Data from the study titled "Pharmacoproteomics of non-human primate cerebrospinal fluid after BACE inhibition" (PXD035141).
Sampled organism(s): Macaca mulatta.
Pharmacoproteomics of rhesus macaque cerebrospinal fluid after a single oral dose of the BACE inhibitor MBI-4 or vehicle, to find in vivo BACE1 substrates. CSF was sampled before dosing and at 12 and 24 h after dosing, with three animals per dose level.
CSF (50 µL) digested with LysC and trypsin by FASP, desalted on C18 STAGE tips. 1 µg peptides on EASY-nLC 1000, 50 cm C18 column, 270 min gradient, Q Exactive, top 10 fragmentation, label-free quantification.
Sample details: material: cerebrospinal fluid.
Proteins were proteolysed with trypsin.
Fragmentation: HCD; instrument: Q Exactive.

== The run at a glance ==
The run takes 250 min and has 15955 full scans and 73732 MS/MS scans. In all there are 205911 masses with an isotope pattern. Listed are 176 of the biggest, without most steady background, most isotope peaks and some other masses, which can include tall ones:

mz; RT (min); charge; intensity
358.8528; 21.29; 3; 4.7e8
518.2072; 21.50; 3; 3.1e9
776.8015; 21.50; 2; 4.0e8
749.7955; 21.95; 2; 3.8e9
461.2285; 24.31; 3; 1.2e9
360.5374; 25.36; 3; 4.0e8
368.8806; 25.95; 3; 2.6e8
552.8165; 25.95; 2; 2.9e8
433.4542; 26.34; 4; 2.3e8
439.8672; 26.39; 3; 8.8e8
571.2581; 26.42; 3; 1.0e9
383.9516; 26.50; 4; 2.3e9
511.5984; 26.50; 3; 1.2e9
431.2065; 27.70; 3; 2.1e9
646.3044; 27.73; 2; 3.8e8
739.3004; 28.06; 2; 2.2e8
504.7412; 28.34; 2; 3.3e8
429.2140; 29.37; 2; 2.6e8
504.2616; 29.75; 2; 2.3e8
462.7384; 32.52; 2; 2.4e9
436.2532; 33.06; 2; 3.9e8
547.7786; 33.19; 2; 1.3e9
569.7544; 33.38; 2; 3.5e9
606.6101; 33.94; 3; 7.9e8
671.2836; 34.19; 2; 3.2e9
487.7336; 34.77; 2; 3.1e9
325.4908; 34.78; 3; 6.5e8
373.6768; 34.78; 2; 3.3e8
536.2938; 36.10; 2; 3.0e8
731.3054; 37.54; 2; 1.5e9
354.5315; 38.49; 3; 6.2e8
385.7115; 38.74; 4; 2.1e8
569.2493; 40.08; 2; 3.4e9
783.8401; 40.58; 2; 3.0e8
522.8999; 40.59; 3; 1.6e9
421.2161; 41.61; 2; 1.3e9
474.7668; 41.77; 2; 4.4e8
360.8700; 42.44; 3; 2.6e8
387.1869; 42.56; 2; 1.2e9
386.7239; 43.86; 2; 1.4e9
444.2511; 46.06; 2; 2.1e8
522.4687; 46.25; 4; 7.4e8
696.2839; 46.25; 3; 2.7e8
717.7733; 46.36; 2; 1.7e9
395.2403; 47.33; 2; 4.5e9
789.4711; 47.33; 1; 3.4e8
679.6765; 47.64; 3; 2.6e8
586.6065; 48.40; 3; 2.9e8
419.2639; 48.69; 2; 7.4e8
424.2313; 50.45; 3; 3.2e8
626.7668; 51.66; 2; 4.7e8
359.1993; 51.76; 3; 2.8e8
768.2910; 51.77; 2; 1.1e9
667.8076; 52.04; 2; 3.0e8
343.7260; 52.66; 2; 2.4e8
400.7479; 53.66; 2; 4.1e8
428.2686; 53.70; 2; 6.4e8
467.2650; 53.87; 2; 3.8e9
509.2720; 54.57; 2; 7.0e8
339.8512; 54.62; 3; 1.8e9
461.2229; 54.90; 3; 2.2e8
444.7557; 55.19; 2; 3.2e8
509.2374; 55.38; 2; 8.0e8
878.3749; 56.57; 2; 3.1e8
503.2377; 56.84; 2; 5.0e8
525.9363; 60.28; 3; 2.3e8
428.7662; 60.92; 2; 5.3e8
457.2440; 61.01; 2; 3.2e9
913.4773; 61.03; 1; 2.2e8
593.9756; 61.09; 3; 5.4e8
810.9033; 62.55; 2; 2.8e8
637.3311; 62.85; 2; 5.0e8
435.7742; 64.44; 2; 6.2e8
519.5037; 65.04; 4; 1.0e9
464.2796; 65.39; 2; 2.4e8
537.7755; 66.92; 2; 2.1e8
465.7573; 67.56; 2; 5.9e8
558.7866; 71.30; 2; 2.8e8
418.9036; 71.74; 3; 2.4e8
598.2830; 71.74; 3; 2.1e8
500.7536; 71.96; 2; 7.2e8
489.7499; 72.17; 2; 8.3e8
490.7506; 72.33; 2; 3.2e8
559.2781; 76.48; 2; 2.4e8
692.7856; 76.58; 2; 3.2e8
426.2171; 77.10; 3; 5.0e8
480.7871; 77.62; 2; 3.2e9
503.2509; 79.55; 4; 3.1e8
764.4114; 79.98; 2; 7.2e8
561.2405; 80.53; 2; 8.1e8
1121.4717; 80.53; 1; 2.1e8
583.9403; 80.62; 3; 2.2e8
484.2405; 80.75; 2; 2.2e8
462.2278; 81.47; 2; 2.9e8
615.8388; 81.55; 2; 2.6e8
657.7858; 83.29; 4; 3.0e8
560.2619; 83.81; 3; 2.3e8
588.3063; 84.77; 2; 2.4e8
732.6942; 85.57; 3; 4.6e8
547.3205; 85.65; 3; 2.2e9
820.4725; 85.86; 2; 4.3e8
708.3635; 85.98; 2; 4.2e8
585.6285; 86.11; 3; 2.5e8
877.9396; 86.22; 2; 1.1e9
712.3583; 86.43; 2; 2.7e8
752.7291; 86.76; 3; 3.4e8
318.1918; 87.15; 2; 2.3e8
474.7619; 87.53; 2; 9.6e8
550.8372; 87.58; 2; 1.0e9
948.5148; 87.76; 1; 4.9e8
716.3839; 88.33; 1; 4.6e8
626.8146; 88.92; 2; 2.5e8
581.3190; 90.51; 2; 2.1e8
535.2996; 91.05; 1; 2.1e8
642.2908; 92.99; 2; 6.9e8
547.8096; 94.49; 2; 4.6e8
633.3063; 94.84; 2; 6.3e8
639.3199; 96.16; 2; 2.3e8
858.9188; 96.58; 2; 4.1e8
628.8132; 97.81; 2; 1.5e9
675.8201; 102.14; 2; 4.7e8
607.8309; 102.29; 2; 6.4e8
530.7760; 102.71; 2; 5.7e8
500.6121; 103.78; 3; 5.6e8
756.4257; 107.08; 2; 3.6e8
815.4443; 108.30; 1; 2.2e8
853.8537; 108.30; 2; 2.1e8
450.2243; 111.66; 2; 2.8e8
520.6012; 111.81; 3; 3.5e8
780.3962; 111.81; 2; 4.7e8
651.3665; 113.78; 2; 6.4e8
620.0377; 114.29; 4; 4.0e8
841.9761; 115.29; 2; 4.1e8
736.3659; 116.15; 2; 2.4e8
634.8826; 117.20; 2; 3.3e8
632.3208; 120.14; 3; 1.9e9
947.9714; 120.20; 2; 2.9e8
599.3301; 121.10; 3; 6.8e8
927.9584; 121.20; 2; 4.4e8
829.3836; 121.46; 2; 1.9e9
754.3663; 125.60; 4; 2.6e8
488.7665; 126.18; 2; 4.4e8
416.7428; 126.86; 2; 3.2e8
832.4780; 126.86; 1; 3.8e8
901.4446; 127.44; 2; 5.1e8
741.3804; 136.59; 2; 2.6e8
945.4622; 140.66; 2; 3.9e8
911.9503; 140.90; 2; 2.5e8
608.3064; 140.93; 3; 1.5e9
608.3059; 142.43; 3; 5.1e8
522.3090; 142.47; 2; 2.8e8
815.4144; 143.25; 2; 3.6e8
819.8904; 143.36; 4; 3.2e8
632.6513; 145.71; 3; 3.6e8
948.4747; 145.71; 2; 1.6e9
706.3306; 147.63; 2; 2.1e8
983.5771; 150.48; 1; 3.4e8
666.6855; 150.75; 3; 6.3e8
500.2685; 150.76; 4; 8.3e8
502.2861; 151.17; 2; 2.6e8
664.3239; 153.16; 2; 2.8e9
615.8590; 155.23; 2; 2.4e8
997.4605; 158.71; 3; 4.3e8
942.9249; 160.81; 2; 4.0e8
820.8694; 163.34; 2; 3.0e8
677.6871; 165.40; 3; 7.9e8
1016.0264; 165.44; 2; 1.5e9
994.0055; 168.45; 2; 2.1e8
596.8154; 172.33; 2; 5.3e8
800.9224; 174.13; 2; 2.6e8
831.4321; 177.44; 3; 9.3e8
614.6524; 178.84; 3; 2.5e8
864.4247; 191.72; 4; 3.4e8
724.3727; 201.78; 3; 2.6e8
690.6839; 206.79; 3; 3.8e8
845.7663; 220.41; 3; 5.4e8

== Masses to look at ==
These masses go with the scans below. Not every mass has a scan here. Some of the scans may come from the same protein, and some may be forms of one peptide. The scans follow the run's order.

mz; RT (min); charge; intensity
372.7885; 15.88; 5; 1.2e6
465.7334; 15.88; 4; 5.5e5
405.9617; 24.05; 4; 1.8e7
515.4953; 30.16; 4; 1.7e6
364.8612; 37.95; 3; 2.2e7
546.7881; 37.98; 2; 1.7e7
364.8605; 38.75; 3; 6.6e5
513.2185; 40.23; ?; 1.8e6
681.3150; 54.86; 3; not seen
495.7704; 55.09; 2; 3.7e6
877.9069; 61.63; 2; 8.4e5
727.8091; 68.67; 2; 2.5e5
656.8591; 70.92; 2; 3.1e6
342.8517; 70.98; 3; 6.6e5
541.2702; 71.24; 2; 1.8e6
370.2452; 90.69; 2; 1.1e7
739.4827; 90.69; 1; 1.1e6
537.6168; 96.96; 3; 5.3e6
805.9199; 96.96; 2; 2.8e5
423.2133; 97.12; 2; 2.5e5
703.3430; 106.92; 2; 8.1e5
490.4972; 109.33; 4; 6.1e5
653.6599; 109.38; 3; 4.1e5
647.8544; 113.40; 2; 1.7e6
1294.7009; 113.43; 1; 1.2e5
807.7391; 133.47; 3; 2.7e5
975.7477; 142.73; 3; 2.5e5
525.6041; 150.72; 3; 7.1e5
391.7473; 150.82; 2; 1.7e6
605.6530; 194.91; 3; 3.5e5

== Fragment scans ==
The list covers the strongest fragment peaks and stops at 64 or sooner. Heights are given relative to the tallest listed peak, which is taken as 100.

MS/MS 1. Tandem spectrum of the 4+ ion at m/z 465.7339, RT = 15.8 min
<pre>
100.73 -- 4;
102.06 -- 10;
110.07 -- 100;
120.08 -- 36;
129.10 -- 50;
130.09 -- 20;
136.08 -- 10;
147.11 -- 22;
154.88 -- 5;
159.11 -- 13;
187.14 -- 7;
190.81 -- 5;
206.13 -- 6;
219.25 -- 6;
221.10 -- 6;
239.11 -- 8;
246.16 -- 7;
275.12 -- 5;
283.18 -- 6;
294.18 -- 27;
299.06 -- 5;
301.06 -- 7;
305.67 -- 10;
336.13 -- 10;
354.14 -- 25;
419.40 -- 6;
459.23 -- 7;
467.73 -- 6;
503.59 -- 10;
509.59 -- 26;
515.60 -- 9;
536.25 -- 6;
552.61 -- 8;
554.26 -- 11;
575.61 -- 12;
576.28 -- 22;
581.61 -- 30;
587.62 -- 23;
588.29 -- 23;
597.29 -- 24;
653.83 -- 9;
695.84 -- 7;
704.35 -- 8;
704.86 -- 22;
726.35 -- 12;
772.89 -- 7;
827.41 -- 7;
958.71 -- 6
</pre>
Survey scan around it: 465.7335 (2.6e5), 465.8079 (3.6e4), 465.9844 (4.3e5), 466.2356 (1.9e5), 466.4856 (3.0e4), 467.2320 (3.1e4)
Top candidate: VSEHTLGTAHTHSAHFK
Confidence: 0.99
Competing matches: n/a
Peak annotations: 102.06 (immonium E), 110.07 (immonium H), 120.08 (immonium F), 129.10 (y1-H2O), 130.09 (y1-NH3), 147.11 (y1), 159.11 (a2), 221.10 (int(HT-H2O)), 239.11 (int(HT)), 294.18 (y2), 336.13 (int(SEH-H2O)), 354.14 (int(SEH)), 515.60 (y14^3), 536.25 (b5-H2O), 587.62 (y16^3), 588.29 (y11-H2O^2), 597.29 (y11^2), 653.83 (y12^2), 695.84 (y13-NH3^2), 704.35 (y13^2), 772.89 (y14^2), 827.41 (y7)

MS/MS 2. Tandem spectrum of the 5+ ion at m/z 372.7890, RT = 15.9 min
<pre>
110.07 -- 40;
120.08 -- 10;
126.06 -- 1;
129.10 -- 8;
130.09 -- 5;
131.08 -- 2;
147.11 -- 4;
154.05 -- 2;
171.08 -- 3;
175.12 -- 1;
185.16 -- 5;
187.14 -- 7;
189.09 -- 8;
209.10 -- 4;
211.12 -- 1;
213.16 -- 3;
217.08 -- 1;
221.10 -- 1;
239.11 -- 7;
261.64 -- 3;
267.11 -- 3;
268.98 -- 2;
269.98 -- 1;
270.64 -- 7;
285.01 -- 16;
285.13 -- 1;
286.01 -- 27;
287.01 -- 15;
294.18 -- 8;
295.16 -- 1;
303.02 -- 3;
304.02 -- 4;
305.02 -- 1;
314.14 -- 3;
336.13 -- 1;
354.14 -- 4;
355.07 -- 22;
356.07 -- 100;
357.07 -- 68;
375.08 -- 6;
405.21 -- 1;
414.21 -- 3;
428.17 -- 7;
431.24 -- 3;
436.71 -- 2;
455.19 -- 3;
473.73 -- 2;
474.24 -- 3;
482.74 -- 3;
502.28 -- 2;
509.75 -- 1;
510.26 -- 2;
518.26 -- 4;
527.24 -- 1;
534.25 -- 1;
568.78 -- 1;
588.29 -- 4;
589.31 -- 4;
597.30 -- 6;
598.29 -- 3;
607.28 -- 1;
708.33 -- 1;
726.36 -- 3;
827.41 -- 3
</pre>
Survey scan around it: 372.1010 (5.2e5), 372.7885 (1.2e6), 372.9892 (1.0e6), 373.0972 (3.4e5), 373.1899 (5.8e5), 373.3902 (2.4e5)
Same neutral mass as scan 1, at another charge and at about the same time. Recurring here: scan 1's y1, y2, y7 and y11^2.
Top candidate: VSEHTLGTAHTHSAHFK
Confidence: 0.99
Competing matches: n/a
Peak annotations: 110.07 (immonium H), 120.08 (immonium F), 129.10 (y1-H2O), 130.09 (y1-NH3), 147.11 (y1), 294.18 (y2), 295.16 (y5^2), 336.13 (int(SEH-H2O)), 354.14 (int(SEH)), 405.21 (y7-H2O^2), 414.21 (y7^2), 431.24 (y3), 455.19 (int(SEHT)), 473.73 (y8-H2O^2), 482.74 (y8^2), 502.28 (y4), 509.75 (y9-NH3^2), 518.26 (y9^2), 568.78 (y10^2), 588.29 (y11-H2O^2), 589.31 (y5), 597.30 (y11^2), 726.36 (y6), 827.41 (y7)

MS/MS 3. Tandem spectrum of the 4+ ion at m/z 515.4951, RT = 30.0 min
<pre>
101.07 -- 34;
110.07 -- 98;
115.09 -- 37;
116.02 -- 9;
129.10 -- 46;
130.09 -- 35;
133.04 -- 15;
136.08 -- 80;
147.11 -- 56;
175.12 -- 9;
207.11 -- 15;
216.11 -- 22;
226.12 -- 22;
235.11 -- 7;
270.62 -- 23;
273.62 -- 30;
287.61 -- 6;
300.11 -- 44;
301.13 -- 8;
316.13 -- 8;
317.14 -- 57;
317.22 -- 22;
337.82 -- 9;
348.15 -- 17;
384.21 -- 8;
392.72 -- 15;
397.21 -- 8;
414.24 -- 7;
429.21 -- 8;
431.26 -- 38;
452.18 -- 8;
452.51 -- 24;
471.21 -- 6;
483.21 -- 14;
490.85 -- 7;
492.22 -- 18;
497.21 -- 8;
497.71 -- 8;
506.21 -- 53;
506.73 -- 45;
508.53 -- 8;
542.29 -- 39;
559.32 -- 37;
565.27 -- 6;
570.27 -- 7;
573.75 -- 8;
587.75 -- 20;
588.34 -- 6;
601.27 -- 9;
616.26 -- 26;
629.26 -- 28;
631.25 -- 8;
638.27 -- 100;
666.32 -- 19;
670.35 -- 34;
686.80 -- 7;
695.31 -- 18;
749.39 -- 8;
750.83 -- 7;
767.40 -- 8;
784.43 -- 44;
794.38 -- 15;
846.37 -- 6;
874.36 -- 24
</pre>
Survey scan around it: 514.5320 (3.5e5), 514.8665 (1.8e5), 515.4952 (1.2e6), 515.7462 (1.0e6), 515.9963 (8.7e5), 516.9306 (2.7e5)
Top candidate: C(+57.02)RPC(+57.02)GSGVHYTPQQNGLK
Confidence: 0.99
Competing matches: n/a
Peak annotations: 101.07 (immonium Q), 110.07 (immonium H), 129.10 (y1-H2O), 130.09 (y1-NH3), 133.04 (a1), 136.08 (immonium Y), 147.11 (y1), 226.12 (int(PQ)), 287.61 (b4^2), 300.11 (b2-NH3), 301.13 (int(HY)), 316.13 (b5^2), 317.14 (b2), 317.22 (y3), 337.82 (b9^3), 384.21 (y7-NH3^2), 392.72 (y7^2), 414.24 (y4-NH3), 431.26 (y4), 497.21 (b9-H2O^2), 497.71 (b9-H2O^2 iso1), 506.21 (b9^2), 542.29 (y5-NH3), 559.32 (y5), 587.75 (b10^2), 629.26 (b11-H2O^2), 631.25 (b5), 638.27 (b11^2), 670.35 (y6-NH3), 686.80 (b12^2), 750.83 (b13^2), 767.40 (y7-NH3), 784.43 (y7), 846.37 (a8), 874.36 (b8)

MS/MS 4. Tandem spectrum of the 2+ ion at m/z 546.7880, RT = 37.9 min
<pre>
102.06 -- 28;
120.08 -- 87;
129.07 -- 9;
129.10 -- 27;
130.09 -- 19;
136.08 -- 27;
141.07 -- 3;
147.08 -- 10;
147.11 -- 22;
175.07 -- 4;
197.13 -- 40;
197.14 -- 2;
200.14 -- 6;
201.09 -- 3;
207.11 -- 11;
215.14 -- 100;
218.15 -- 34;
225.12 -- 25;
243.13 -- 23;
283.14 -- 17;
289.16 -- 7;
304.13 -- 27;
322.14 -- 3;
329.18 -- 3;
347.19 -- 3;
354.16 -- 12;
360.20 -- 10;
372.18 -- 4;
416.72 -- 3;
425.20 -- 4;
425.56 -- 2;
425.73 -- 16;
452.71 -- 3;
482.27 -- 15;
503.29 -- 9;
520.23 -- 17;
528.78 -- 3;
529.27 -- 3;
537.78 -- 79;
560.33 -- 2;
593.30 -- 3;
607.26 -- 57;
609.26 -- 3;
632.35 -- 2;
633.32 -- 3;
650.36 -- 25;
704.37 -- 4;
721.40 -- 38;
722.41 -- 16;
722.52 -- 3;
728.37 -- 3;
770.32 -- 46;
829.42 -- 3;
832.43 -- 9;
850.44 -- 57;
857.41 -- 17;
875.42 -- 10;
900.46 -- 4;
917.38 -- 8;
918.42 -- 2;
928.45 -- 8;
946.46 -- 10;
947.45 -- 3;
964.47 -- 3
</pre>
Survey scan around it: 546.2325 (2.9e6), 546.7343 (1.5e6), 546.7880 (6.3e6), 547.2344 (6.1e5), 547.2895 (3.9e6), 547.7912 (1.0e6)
Top candidate: ELEAFREAK
Confidence: 0.99
Competing matches: n/a
Peak annotations: 102.06 (a1), 120.08 (immonium F), 129.10 (y1-H2O), 130.09 (y1-NH3), 147.11 (y1), 200.14 (y2-H2O), 201.09 (int(EA)), 215.14 (a2), 218.15 (y2), 225.12 (b2-H2O), 243.13 (b2), 329.18 (y3-H2O), 347.19 (y3), 354.16 (b3-H2O), 372.18 (b3), 416.72 (y7-H2O^2), 425.20 (b4-H2O), 425.73 (y7^2), 482.27 (y8^2), 503.29 (y4), 537.78 (precursor-H2O^2), 632.35 (y5-H2O), 650.36 (y5), 704.37 (y6-NH3), 721.40 (y6), 728.37 (b6-H2O), 832.43 (y7-H2O), 850.44 (y7), 857.41 (b7-H2O), 875.42 (b7), 928.45 (b8-H2O), 946.46 (b8)

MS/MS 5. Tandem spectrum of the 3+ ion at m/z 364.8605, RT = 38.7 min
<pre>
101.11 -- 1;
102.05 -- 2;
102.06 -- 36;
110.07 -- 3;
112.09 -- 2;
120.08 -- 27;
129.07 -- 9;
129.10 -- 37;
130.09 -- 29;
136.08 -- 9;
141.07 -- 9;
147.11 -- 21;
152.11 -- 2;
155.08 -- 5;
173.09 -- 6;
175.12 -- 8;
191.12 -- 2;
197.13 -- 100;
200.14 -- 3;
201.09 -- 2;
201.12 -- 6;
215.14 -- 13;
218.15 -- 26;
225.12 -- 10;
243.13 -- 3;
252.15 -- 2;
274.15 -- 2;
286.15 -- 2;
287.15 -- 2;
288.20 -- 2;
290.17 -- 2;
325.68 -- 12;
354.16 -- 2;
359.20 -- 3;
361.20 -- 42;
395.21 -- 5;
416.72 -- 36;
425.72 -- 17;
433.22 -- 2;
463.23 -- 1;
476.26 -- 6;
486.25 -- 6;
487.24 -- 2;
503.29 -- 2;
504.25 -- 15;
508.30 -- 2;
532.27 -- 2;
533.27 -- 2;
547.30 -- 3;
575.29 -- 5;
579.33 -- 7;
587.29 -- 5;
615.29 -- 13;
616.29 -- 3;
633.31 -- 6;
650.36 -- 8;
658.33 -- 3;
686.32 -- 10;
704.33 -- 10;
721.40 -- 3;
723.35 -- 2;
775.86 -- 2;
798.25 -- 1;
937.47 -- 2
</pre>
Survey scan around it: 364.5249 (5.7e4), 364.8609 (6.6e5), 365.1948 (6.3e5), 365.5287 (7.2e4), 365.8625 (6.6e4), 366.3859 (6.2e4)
Same neutral mass as scan 4, in a different charge state. The peaks in common include scan 4's b2, y1, y2, y4, y5, y6 and y7^2.
Top candidate: ELEAFREAK
Confidence: 0.99
Competing matches: n/a
Peak annotations: 101.11 (immonium K), 102.06 (a1), 112.09 (immonium R-NH3), 120.08 (immonium F), 129.10 (y1-H2O), 130.09 (y1-NH3), 147.11 (y1), 173.09 (int(EA-CO)), 200.14 (y2-H2O), 201.09 (int(EA)), 201.12 (y2-NH3), 215.14 (a2), 218.15 (y2), 225.12 (b2-H2O), 243.13 (b2), 252.15 (y4^2), 286.15 (int(RE)), 325.68 (y5^2), 354.16 (b3-H2O), 361.20 (y6^2), 416.72 (y7-H2O^2), 425.72 (y7^2), 433.22 (int(FRE)), 503.29 (y4), 504.25 (int(EAFR)), 650.36 (y5), 721.40 (y6)

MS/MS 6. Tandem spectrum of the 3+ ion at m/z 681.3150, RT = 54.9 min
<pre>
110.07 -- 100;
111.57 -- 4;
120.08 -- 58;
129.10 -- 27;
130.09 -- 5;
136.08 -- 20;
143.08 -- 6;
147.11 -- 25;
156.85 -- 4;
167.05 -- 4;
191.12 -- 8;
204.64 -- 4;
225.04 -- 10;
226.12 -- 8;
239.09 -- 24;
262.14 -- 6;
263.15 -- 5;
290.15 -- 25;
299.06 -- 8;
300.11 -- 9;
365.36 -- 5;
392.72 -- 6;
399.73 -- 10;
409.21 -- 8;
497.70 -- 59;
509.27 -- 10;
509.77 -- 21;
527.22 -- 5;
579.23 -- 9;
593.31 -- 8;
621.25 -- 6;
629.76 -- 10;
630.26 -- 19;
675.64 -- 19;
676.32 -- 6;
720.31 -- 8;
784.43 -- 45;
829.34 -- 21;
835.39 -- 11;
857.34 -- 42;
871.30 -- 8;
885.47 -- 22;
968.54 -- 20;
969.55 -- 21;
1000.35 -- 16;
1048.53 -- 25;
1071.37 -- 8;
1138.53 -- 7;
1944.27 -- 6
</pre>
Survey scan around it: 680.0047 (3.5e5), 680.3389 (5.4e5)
Top candidate: C(+39.99)RPC(+57.02)GSGVHYTPQQNGLK
Confidence: 0.40
Competing matches: another sequence or form (prob. 0.60)
Peak annotations: 110.07 (immonium H), 129.10 (y1-H2O), 130.09 (y1-NH3), 136.08 (immonium Y), 147.11 (y1), 226.12 (int(PQ)), 300.11 (b2), 392.72 (y7^2), 497.70 (b9^2), 579.23 (b10^2), 593.31 (y10^2), 621.25 (b11-NH3^2), 629.76 (b11^2), 675.64 (precursor-NH3^3), 784.43 (y7), 857.34 (b8), 885.47 (y8), 1048.53 (y9)

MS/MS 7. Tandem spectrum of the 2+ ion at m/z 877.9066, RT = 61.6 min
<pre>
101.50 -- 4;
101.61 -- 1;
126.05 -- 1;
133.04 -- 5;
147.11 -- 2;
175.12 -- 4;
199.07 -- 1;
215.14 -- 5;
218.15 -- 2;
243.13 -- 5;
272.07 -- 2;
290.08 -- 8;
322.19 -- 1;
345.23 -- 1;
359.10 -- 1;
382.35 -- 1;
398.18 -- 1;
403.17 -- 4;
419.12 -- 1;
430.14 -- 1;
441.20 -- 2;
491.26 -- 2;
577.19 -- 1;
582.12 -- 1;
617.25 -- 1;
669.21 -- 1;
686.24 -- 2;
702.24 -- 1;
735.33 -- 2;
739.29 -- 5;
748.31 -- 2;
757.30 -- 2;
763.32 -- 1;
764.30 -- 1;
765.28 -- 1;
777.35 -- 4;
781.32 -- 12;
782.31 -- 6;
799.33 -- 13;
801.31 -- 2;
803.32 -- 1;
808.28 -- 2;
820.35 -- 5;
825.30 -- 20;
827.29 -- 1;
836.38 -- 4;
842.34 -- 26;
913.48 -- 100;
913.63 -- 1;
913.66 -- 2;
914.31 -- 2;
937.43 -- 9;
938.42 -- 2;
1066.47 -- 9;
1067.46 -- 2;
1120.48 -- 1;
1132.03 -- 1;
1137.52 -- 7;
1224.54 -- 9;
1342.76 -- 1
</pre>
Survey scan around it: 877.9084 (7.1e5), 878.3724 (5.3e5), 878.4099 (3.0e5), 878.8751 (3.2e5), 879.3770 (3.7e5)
Top candidate: unassigned
Part of the spectrum fits: IEC(+57.02)ESAETTEDC(+57.02)IAK (2+, m/z 878.37): 147.11 (y1), 218.15 (y2), 243.13 (b2), 403.17 (b3), 491.26 (y4), 836.38 (y7), 937.43 (y8), 1066.47 (y9), 1137.52 (y10), 1224.54 (y11)

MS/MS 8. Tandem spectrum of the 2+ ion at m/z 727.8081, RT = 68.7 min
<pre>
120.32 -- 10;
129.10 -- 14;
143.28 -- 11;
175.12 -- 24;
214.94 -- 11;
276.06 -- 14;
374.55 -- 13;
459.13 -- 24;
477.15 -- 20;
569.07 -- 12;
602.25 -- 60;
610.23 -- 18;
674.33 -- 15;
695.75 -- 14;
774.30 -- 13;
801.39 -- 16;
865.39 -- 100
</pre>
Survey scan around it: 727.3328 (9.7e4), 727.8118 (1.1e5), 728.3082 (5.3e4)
Top candidate: DC(+57.02)NSLPGVM(+15.99)GTC(+57.02)K
Confidence: 0.90
Competing matches: n/a
Peak annotations: 129.10 (y1-H2O), 276.06 (b2), 459.13 (b4-H2O), 477.15 (b4), 801.39 (y8-CH4SO), 865.39 (y8)

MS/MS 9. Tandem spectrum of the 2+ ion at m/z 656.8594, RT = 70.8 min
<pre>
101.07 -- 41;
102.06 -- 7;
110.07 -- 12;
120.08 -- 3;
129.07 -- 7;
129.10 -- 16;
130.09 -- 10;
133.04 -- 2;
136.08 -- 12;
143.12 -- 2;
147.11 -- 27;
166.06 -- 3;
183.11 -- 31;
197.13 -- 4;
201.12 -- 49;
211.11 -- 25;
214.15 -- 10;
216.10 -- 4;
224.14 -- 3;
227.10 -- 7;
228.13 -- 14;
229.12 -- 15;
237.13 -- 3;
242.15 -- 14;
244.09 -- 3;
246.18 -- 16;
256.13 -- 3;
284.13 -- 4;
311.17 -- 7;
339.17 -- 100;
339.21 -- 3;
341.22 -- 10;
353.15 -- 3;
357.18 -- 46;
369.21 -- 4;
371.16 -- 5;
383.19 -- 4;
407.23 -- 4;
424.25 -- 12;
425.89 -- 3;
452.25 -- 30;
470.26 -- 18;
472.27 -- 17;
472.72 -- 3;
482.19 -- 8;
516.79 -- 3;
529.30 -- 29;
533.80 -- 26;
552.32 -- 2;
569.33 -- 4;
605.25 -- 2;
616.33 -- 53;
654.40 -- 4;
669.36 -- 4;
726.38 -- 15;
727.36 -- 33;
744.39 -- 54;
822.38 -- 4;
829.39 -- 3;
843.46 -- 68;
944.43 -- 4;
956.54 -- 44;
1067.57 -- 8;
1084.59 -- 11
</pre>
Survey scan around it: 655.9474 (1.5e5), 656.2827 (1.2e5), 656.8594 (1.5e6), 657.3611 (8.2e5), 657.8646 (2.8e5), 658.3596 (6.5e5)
Top candidate: Q(+0.98)VQLVQSGPEVK
Confidence: 0.99
Competing matches: n/a
Peak annotations: 101.07 (immonium Q), 102.06 (a1), 129.10 (y1-H2O), 130.09 (y1-NH3), 147.11 (y1), 201.12 (a2), 211.11 (b2-H2O), 214.15 (int(QL-CO)), 216.10 (int(QS)), 227.10 (int(PE)), 228.13 (int(VQ)), 229.12 (b2), 242.15 (int(QL)), 246.18 (y2), 284.13 (int(GPE)), 339.17 (b3-H2O), 341.22 (int(VQL)), 357.18 (b3), 371.16 (int(SGPE)), 383.19 (int(GPEV)), 452.25 (b4-H2O), 470.26 (b4), 472.27 (y4), 529.30 (y5), 533.80 (y10-H2O^2), 569.33 (b5), 616.33 (y6), 726.38 (y7-H2O), 727.36 (y7-NH3), 744.39 (y7), 843.46 (y8), 956.54 (y9), 1067.57 (y10-NH3)

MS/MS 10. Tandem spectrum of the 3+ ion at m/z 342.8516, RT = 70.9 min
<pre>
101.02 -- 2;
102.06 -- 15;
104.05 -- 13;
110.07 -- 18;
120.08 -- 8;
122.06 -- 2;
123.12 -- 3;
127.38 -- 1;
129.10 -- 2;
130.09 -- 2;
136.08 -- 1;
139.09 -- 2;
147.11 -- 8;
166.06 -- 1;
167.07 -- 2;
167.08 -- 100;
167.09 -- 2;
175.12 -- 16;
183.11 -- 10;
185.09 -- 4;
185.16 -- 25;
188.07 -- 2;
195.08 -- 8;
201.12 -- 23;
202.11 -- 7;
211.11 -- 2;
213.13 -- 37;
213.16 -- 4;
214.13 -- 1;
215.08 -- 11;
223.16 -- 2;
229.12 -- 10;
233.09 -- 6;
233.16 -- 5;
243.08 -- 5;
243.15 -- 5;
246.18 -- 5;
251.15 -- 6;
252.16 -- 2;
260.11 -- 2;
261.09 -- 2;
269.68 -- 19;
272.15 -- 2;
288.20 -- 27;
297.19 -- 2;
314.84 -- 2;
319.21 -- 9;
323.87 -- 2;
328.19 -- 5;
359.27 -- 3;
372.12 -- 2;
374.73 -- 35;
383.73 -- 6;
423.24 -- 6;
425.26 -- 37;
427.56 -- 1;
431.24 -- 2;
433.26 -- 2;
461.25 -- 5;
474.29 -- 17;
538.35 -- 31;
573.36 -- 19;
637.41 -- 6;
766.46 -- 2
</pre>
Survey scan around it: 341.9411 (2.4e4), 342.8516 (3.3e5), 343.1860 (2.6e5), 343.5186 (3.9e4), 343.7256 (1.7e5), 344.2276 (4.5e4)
Top candidate: EMEVLHLR
Confidence: 0.99
Competing matches: n/a
Peak annotations: 102.06 (a1), 104.05 (immonium M), 110.07 (immonium H), 175.12 (y1), 185.16 (int(VL-CO)), 201.12 (int(EV-CO)), 211.11 (int(EV-H2O)), 213.13 (y3^2), 213.16 (int(VL)), 223.16 (int(LH-CO)), 229.12 (int(EV)), 233.09 (a2), 243.08 (b2-H2O), 251.15 (int(LH)), 261.09 (b2), 269.68 (y4^2), 288.20 (y2), 319.21 (y5^2), 372.12 (b3-H2O), 374.73 (y6-H2O^2), 383.73 (y6^2), 425.26 (y3), 538.35 (y4), 637.41 (y5), 766.46 (y6)

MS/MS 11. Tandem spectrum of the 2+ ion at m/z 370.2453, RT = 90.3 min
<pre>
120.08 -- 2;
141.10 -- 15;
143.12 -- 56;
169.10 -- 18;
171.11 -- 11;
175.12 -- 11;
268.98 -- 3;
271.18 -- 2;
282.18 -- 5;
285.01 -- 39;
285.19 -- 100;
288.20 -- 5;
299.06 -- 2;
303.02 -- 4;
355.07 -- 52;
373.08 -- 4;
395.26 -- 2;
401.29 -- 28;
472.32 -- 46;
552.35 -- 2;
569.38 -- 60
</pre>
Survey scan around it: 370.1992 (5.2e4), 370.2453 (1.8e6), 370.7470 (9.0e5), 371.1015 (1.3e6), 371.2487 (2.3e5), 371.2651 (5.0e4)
Top candidate: GLPALLR
Confidence: 0.98
Competing matches: n/a
Peak annotations: 141.10 (int(PA-CO)), 143.12 (a2), 169.10 (int(PA)), 171.11 (b2), 175.12 (y1), 271.18 (y2-NH3), 282.18 (int(LPA)), 285.19 (y5^2), 288.20 (y2), 395.26 (int(LPAL)), 401.29 (y3), 472.32 (y4), 552.35 (y5-NH3), 569.38 (y5)

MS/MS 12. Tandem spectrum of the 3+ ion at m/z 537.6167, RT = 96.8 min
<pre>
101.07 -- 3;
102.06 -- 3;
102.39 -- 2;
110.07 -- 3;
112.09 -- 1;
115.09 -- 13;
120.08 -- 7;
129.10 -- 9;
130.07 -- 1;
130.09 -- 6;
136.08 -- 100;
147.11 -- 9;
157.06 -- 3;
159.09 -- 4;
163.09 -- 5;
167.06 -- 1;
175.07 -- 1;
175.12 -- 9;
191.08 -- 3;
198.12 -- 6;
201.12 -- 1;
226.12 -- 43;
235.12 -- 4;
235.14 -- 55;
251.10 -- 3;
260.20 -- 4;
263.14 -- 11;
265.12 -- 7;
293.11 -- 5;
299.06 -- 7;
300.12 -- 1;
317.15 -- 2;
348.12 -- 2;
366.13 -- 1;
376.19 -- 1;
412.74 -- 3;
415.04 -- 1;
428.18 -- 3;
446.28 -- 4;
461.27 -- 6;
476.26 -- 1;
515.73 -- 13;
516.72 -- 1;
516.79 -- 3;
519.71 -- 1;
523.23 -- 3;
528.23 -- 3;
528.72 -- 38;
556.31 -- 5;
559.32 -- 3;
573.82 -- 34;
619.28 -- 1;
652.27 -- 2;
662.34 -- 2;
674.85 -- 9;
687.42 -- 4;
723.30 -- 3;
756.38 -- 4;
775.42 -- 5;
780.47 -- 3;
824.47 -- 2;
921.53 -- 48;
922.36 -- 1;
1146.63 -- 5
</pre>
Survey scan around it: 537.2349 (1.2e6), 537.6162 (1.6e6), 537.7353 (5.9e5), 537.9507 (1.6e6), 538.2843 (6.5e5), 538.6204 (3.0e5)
Top candidate: VYSDPQPHIQWLK
Confidence: 0.99
Competing matches: n/a
Peak annotations: 101.07 (immonium Q), 110.07 (immonium H), 129.10 (y1-H2O), 130.09 (y1-NH3), 136.08 (immonium Y), 147.11 (y1), 159.09 (immonium W), 198.12 (int(PQ-CO)), 226.12 (int(PQ)), 235.12 (int(PH)), 235.14 (a2), 251.10 (int(YS)), 260.20 (y2), 263.14 (b2), 300.12 (int(SDP)), 348.12 (int(YSD-H2O)), 366.13 (int(YSD)), 412.74 (y6^2), 428.18 (int(SDPQ)), 446.28 (y3), 461.27 (y7^2), 476.26 (int(QPHI)), 516.79 (y8-NH3^2), 573.82 (y9^2), 662.34 (int(PHIQW)), 674.85 (y11^2), 687.42 (y5), 756.38 (y12^2), 775.42 (int(PHIQWL)), 824.47 (y6), 921.53 (y7), 1146.63 (y9)

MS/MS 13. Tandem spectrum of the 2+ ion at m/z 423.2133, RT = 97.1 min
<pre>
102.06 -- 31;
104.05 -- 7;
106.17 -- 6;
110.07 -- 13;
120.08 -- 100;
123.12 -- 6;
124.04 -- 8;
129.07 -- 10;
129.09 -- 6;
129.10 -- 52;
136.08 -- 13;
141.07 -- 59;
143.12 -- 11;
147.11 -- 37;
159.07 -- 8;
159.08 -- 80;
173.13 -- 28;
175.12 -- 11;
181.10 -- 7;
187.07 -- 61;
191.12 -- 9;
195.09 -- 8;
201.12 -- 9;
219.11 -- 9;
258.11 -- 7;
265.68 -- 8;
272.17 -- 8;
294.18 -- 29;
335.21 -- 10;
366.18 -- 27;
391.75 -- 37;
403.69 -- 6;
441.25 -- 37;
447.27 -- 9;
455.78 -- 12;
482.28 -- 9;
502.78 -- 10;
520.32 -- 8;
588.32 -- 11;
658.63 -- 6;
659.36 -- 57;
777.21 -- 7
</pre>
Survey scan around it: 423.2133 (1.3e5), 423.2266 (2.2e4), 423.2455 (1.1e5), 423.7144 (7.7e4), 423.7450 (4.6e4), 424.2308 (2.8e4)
Top candidate: GEAFFFK
Confidence: 0.98
Competing matches: n/a
Peak annotations: 102.06 (immonium E), 120.08 (immonium F), 129.10 (y1-H2O), 147.11 (y1), 159.08 (a2), 187.07 (b2), 191.12 (int(AF-CO)), 219.11 (int(AF)), 258.11 (b3), 294.18 (y2), 366.18 (int(AFF)), 441.25 (y3), 588.32 (y4), 659.36 (y5)

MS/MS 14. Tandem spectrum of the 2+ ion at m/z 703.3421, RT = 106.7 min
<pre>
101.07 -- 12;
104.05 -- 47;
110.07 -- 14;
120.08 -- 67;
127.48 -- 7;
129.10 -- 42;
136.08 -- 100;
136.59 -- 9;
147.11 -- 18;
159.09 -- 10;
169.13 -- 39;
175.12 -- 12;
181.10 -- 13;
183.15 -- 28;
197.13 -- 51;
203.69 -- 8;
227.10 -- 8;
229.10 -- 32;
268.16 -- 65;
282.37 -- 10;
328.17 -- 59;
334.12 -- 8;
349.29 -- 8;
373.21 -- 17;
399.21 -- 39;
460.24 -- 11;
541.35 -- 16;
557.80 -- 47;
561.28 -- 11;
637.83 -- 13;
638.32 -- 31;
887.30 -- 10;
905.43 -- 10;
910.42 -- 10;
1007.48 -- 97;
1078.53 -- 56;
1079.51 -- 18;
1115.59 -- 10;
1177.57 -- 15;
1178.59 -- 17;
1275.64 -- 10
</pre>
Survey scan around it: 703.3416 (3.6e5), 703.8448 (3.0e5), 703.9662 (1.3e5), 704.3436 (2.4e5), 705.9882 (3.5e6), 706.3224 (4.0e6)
Top candidate: MPVAPYWTSPEK
Confidence: 0.99
Competing matches: n/a
Peak annotations: 104.05 (immonium M), 129.10 (y1-H2O), 136.08 (immonium Y), 147.11 (y1), 159.09 (immonium W), 169.13 (int(PV-CO)), 197.13 (int(PV)), 227.10 (int(PE)), 229.10 (b2), 268.16 (int(PVA)), 328.17 (b3), 373.21 (y3), 399.21 (b4), 460.24 (y4), 561.28 (y5), 637.83 (y11^2), 910.42 (y7), 1007.48 (y8), 1078.53 (y9), 1177.57 (y10)

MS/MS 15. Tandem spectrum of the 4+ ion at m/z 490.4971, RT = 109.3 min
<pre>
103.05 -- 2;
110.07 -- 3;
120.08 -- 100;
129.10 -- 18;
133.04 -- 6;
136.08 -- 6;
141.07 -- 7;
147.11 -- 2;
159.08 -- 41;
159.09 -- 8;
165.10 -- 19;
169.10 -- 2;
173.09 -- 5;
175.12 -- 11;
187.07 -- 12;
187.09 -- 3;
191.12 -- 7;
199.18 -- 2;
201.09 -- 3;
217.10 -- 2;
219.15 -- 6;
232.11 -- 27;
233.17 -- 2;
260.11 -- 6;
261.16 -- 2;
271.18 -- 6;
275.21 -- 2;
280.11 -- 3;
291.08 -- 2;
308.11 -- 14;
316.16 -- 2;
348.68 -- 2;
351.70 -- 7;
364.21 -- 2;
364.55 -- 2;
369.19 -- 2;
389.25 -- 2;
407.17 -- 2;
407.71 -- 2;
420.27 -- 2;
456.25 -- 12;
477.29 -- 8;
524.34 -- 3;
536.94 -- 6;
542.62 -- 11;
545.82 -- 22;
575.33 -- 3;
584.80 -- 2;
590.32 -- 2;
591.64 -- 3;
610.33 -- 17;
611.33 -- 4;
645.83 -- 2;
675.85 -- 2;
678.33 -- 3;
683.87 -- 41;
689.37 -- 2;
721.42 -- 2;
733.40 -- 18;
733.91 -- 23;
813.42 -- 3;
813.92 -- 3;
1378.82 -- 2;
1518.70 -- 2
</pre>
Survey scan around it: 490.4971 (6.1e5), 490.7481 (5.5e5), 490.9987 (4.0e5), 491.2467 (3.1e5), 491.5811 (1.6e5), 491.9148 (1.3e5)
Top candidate: DAFC(+57.02)VFEHNQGLPLRR
Confidence: 0.99
Competing matches: n/a
Peak annotations: 110.07 (immonium H), 120.08 (immonium F), 133.04 (immonium C(cam)), 159.08 (a2), 175.12 (y1), 187.07 (b2), 232.11 (int(C(+57.02)V-CO)), 260.11 (int(C(+57.02)V)), 271.18 (y4^2), 280.11 (int(FC(+57.02)-CO)), 308.11 (int(FC(+57.02))), 364.21 (y9^3), 407.17 (int(FC(+57.02)V)), 420.27 (y7^2), 456.25 (y11^3), 477.29 (y8^2), 524.34 (y4-NH3), 542.62 (y13^3), 545.82 (y9^2), 591.64 (y14^3), 610.33 (y10^2), 683.87 (y11^2), 733.40 (y12^2), 733.91 (y12^2 iso1), 813.42 (y13^2), 813.92 (y13^2 iso1)

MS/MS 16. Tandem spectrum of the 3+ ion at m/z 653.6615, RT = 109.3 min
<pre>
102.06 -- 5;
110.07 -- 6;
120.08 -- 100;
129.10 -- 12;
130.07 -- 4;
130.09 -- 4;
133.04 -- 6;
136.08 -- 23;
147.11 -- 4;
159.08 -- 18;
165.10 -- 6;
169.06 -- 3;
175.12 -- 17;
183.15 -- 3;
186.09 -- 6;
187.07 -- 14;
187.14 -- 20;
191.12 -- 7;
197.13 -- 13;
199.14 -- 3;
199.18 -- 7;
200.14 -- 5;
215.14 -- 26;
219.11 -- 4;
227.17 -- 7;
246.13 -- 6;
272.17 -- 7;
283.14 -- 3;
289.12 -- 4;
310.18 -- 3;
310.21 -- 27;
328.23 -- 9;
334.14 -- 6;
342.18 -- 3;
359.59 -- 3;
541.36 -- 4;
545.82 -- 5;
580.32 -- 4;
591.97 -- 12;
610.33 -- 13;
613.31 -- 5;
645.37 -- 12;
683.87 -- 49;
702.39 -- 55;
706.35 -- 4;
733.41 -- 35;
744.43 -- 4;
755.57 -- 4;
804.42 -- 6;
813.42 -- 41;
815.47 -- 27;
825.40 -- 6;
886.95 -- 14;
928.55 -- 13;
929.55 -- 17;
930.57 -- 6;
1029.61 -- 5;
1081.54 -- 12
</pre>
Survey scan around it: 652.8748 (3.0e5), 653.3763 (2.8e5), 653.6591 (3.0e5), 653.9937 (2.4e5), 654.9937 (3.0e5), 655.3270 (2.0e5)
Same neutral mass as scan 15, in a different charge state and at about the same time. Shared peaks include scan 15's b2, y1, y9^2, y10^2, y11^2, y12^2 and y13^2.
Top candidate: DAFC(+57.02)VFEHNQGLPLRR
Confidence: 0.99
Competing matches: n/a
Peak annotations: 102.06 (immonium E), 110.07 (immonium H), 120.08 (immonium F), 133.04 (immonium C(cam)), 159.08 (a2), 169.06 (b2-H2O), 175.12 (y1), 186.09 (int(QG)), 187.07 (b2), 191.12 (int(AF-CO)), 219.11 (int(AF)), 334.14 (b3), 541.36 (y4), 545.82 (y9^2), 610.33 (y10^2), 683.87 (y11^2), 733.41 (y12^2), 804.42 (y13-H2O^2), 813.42 (y13^2), 886.95 (y14^2)

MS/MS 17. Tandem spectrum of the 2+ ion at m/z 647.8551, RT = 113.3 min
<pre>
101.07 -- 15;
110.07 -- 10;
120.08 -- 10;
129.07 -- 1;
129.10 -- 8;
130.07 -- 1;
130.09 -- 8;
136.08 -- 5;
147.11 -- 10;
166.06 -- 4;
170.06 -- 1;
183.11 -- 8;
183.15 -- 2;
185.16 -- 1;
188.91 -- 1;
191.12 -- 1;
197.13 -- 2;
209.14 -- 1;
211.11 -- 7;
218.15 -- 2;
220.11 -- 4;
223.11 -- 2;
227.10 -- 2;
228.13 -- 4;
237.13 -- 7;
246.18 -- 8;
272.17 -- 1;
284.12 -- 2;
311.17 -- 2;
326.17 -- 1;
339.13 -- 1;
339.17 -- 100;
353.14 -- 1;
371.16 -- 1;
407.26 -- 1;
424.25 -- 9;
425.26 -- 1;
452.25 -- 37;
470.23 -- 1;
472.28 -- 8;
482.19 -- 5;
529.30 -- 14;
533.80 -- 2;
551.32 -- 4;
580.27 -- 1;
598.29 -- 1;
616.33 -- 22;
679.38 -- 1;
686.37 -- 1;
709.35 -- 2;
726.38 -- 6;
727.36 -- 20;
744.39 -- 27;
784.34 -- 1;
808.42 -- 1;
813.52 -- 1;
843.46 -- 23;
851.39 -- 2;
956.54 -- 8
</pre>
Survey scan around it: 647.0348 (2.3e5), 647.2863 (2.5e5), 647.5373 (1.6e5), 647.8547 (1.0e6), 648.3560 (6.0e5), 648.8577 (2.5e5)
Compared with scan 9, the neutral mass is about 18.01 Da lighter. Shared peaks include that scan's y1, y2, y4, y5, y6, y7, y8 and y9. Moved by the same mass: that scan's b2 to 211.11, b3 to 339.17, b4 to 452.25, b5 to 551.32.
Top candidate: (-17.03)-QVQLVQSGPEVK
Confidence: 0.99
Competing matches: n/a
Peak annotations: 101.07 (immonium Q), 129.10 (y1-H2O), 130.09 (y1-NH3), 147.11 (y1), 183.11 (a2), 211.11 (b2), 227.10 (int(PE)), 228.13 (int(VQ)), 246.18 (y2), 284.12 (int(GPE)), 311.17 (a3), 326.17 (int(PEV)), 339.17 (b3), 371.16 (int(SGPE)), 424.25 (a4), 452.25 (b4), 472.28 (y4), 529.30 (y5), 533.80 (y10-H2O^2), 551.32 (b5), 616.33 (y6), 679.38 (b6), 726.38 (y7-H2O), 727.36 (y7-NH3), 744.39 (y7), 843.46 (y8), 956.54 (y9)

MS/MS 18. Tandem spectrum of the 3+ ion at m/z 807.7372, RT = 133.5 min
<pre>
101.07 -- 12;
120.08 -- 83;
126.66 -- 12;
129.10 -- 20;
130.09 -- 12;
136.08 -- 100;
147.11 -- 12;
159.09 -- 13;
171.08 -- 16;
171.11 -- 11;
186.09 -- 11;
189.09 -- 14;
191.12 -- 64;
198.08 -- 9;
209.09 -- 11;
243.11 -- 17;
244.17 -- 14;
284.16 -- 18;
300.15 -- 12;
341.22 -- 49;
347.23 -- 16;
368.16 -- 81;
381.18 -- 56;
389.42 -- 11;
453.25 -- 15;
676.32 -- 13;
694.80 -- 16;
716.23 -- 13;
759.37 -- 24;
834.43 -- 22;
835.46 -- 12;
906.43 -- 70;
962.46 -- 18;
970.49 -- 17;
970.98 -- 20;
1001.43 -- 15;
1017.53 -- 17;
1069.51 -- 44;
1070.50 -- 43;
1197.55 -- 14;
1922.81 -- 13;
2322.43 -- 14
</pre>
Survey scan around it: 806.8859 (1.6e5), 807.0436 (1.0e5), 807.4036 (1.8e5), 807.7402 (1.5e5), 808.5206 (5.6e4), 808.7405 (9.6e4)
Top candidate: FGYLPPADPTTGQLQTQEELSK as its M+1 isotope
Confidence: 0.80
Competing matches: another sequence or form (prob. 0.20)
Peak annotations: 101.07 (immonium Q), 120.08 (immonium F), 129.10 (y1-H2O), 130.09 (y1-NH3), 136.08 (immonium Y), 147.11 (y1), 347.23 (y3), 368.16 (b3), 381.18 (int(PPAD)), 834.43 (y7), 962.46 (y8), 970.49 (y18^2)

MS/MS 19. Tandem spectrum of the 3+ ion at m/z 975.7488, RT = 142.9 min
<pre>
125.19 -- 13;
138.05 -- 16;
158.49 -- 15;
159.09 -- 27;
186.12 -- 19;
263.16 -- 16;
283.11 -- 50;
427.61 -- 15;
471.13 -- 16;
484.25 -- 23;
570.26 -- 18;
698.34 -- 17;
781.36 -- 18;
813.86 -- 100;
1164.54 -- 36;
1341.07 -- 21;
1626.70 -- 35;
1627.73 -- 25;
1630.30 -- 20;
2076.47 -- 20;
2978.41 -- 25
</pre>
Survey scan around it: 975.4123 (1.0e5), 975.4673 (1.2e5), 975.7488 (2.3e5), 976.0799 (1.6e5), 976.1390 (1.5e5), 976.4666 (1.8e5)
Top candidate: M(+15.99)YC(+57.02)GADGEWLVPIGNC(+57.02)LC(+57.02)NAGHEER as its M+1 isotope
Confidence: 0.60
Competing matches: another sequence or form (prob. 0.40)
Peak annotations: 159.09 (immonium W), 283.11 (a2), 471.13 (b3), 570.26 (y4), 813.86 (y14^2), 1626.70 (y14)

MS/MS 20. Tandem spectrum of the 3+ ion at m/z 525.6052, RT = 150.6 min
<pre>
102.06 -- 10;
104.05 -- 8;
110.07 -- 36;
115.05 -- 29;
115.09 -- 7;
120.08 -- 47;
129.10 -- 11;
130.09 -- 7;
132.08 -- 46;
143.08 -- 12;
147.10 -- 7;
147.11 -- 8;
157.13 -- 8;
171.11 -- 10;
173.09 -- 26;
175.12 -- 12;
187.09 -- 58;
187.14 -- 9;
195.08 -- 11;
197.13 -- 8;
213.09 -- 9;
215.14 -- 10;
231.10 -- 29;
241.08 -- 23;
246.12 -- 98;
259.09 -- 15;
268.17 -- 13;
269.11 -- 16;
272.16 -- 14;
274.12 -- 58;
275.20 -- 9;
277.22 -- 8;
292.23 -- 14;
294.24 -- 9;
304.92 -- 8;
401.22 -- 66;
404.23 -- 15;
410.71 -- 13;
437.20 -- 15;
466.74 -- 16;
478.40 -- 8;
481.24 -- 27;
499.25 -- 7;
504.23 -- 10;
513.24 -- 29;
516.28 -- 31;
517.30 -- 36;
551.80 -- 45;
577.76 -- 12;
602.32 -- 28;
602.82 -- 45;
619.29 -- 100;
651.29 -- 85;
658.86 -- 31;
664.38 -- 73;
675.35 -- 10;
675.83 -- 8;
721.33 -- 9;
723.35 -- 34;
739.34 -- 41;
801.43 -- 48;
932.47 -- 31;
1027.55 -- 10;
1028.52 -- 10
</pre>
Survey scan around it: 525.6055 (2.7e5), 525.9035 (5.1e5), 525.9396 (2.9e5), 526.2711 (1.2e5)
Top candidate: EELTAVMHFLTQR
Confidence: 0.99
Competing matches: n/a
Peak annotations: 102.06 (a1), 104.05 (immonium M), 110.07 (immonium H), 120.08 (immonium F), 175.12 (y1), 231.10 (a2), 241.08 (b2-H2O), 259.09 (b2), 272.16 (int(TAV)), 401.22 (y6^2), 404.23 (y3), 466.74 (y7^2), 516.28 (y8^2), 517.30 (y4), 551.80 (y9^2), 602.32 (y10^2), 658.86 (y11^2), 664.38 (y5), 801.43 (y6), 932.47 (y7)

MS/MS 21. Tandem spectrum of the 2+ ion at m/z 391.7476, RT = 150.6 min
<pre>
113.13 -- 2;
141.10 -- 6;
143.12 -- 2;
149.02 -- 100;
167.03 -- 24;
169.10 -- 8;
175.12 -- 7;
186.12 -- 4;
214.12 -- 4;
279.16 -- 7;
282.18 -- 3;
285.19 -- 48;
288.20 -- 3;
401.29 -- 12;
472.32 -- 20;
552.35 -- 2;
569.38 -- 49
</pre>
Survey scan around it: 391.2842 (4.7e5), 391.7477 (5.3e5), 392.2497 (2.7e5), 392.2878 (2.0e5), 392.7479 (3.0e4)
Against scan 11, the neutral mass is about 43.00 Da heavier. Shared peaks include scan 11's y1, y2, y3, y4, y5 and y5^2. Moved by the same mass: that scan's b2 to 214.12.
Top candidate: (+43.01)-GLPALLR
Confidence: 0.80
Competing matches: another sequence or form (prob. 0.20)
Peak annotations: 141.10 (int(PA-CO)), 169.10 (int(PA)), 175.12 (y1), 186.12 (a2), 214.12 (b2), 282.18 (int(LPA)), 285.19 (y5^2), 288.20 (y2), 401.29 (y3), 472.32 (y4), 552.35 (y5-NH3), 569.38 (y5)

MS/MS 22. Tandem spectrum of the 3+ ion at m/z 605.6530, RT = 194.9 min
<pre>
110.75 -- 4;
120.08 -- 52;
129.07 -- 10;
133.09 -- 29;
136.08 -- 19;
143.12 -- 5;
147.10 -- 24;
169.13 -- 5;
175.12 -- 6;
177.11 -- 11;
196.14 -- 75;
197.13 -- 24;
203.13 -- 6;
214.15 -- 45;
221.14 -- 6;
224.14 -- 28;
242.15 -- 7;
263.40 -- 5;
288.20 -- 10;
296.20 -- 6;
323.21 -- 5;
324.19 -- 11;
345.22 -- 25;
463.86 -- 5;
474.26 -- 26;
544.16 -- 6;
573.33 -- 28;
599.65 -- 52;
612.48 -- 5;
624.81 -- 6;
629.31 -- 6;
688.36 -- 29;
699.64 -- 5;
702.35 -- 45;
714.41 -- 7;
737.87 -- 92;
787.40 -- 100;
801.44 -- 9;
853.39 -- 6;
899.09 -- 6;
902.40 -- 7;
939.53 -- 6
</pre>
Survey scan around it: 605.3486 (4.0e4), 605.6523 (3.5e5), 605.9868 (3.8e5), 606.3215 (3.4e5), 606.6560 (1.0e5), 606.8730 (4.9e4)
Top candidate: none found

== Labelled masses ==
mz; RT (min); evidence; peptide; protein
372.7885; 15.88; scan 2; VSEHTLGTAHTHSAHFK; AOC3
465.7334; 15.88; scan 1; VSEHTLGTAHTHSAHFK; AOC3
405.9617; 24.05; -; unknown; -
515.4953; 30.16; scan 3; C(+57.02)RPC(+57.02)GSGVHYTPQQNGLK; EPHA4
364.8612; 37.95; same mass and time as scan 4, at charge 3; ELEAFREAK; IGF2
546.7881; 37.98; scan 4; ELEAFREAK; IGF2
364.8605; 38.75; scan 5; ELEAFREAK; IGF2
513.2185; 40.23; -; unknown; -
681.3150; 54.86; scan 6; C(+39.99)RPC(+57.02)GSGVHYTPQQNGLK (only a guess); EPHA4, if the peptide is right
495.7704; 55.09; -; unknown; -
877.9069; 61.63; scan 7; unknown; -
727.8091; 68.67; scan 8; DC(+57.02)NSLPGVM(+15.99)GTC(+57.02)K; EPHA4
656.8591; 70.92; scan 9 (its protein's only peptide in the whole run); Q(+0.98)VQLVQSGPEVK; Ig-like domain-containing protein (G7MWW7) (rests on one peptide)
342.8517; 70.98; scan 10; EMEVLHLR; Fibroblast growth factor receptor (G7MZ50)
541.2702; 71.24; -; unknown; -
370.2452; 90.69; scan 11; GLPALLR; IGF2
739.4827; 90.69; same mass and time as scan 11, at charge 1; GLPALLR; IGF2
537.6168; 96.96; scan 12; VYSDPQPHIQWLK; Fibroblast growth factor receptor (G7MZ50)
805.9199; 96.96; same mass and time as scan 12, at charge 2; VYSDPQPHIQWLK; Fibroblast growth factor receptor (G7MZ50)
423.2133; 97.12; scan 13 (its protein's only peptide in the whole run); GEAFFFK; MMP17 (rests on one peptide)
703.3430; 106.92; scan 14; MPVAPYWTSPEK; Fibroblast growth factor receptor (G7MZ50)
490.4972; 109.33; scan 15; DAFC(+57.02)VFEHNQGLPLRR; AOC3
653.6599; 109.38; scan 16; DAFC(+57.02)VFEHNQGLPLRR; AOC3
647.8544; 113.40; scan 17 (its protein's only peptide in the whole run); (-17.03)-QVQLVQSGPEVK; Ig-like domain-containing protein (G7MWW7) (rests on one peptide)
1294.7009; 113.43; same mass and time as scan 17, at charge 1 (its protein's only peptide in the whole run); (-17.03)-QVQLVQSGPEVK; Ig-like domain-containing protein (G7MWW7) (rests on one peptide)
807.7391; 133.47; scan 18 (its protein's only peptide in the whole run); FGYLPPADPTTGQLQTQEELSK as its M+1 isotope (uncertain); MMP17, if the peptide is right (rests on one peptide)
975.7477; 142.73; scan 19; M(+15.99)YC(+57.02)GADGEWLVPIGNC(+57.02)LC(+57.02)NAGHEER as its M+1 isotope (uncertain); EPHA4, if the peptide is right
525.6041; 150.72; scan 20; EELTAVMHFLTQR; AOC3
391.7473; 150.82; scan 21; (+43.01)-GLPALLR (uncertain); IGF2, if the peptide is right
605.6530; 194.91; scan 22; unknown; -

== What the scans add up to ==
- Scans 1, 2, 15, 16 and 20: 3 peptides of Amine oxidase (AOC3, A0A1D5RHN2). These scans cover residues 76-88, 437-452 and 521-537 of its 773 residues.
- Scans 3 and 8: 2 peptides of receptor protein-tyrosine kinase (EPHA4, A0A1D5QL11). These scans cover residues 129-141 and 399-416 of its 1008 residues. Scans 6 and 19 may belong here too.
- Scans 4, 5 and 11: 2 peptides of Insulin-like growth factor 2 (IGF2, A0A5F8AD35). These scans cover residues 193-199 and 209-217 of its 244 residues. Scan 21 may belong here too.
- Scans 10, 12 and 14: 3 peptides of Fibroblast growth factor receptor (EGK_18861, G7MZ50). These scans cover residues 149-160, 279-291 and 322-329 of its 822 residues.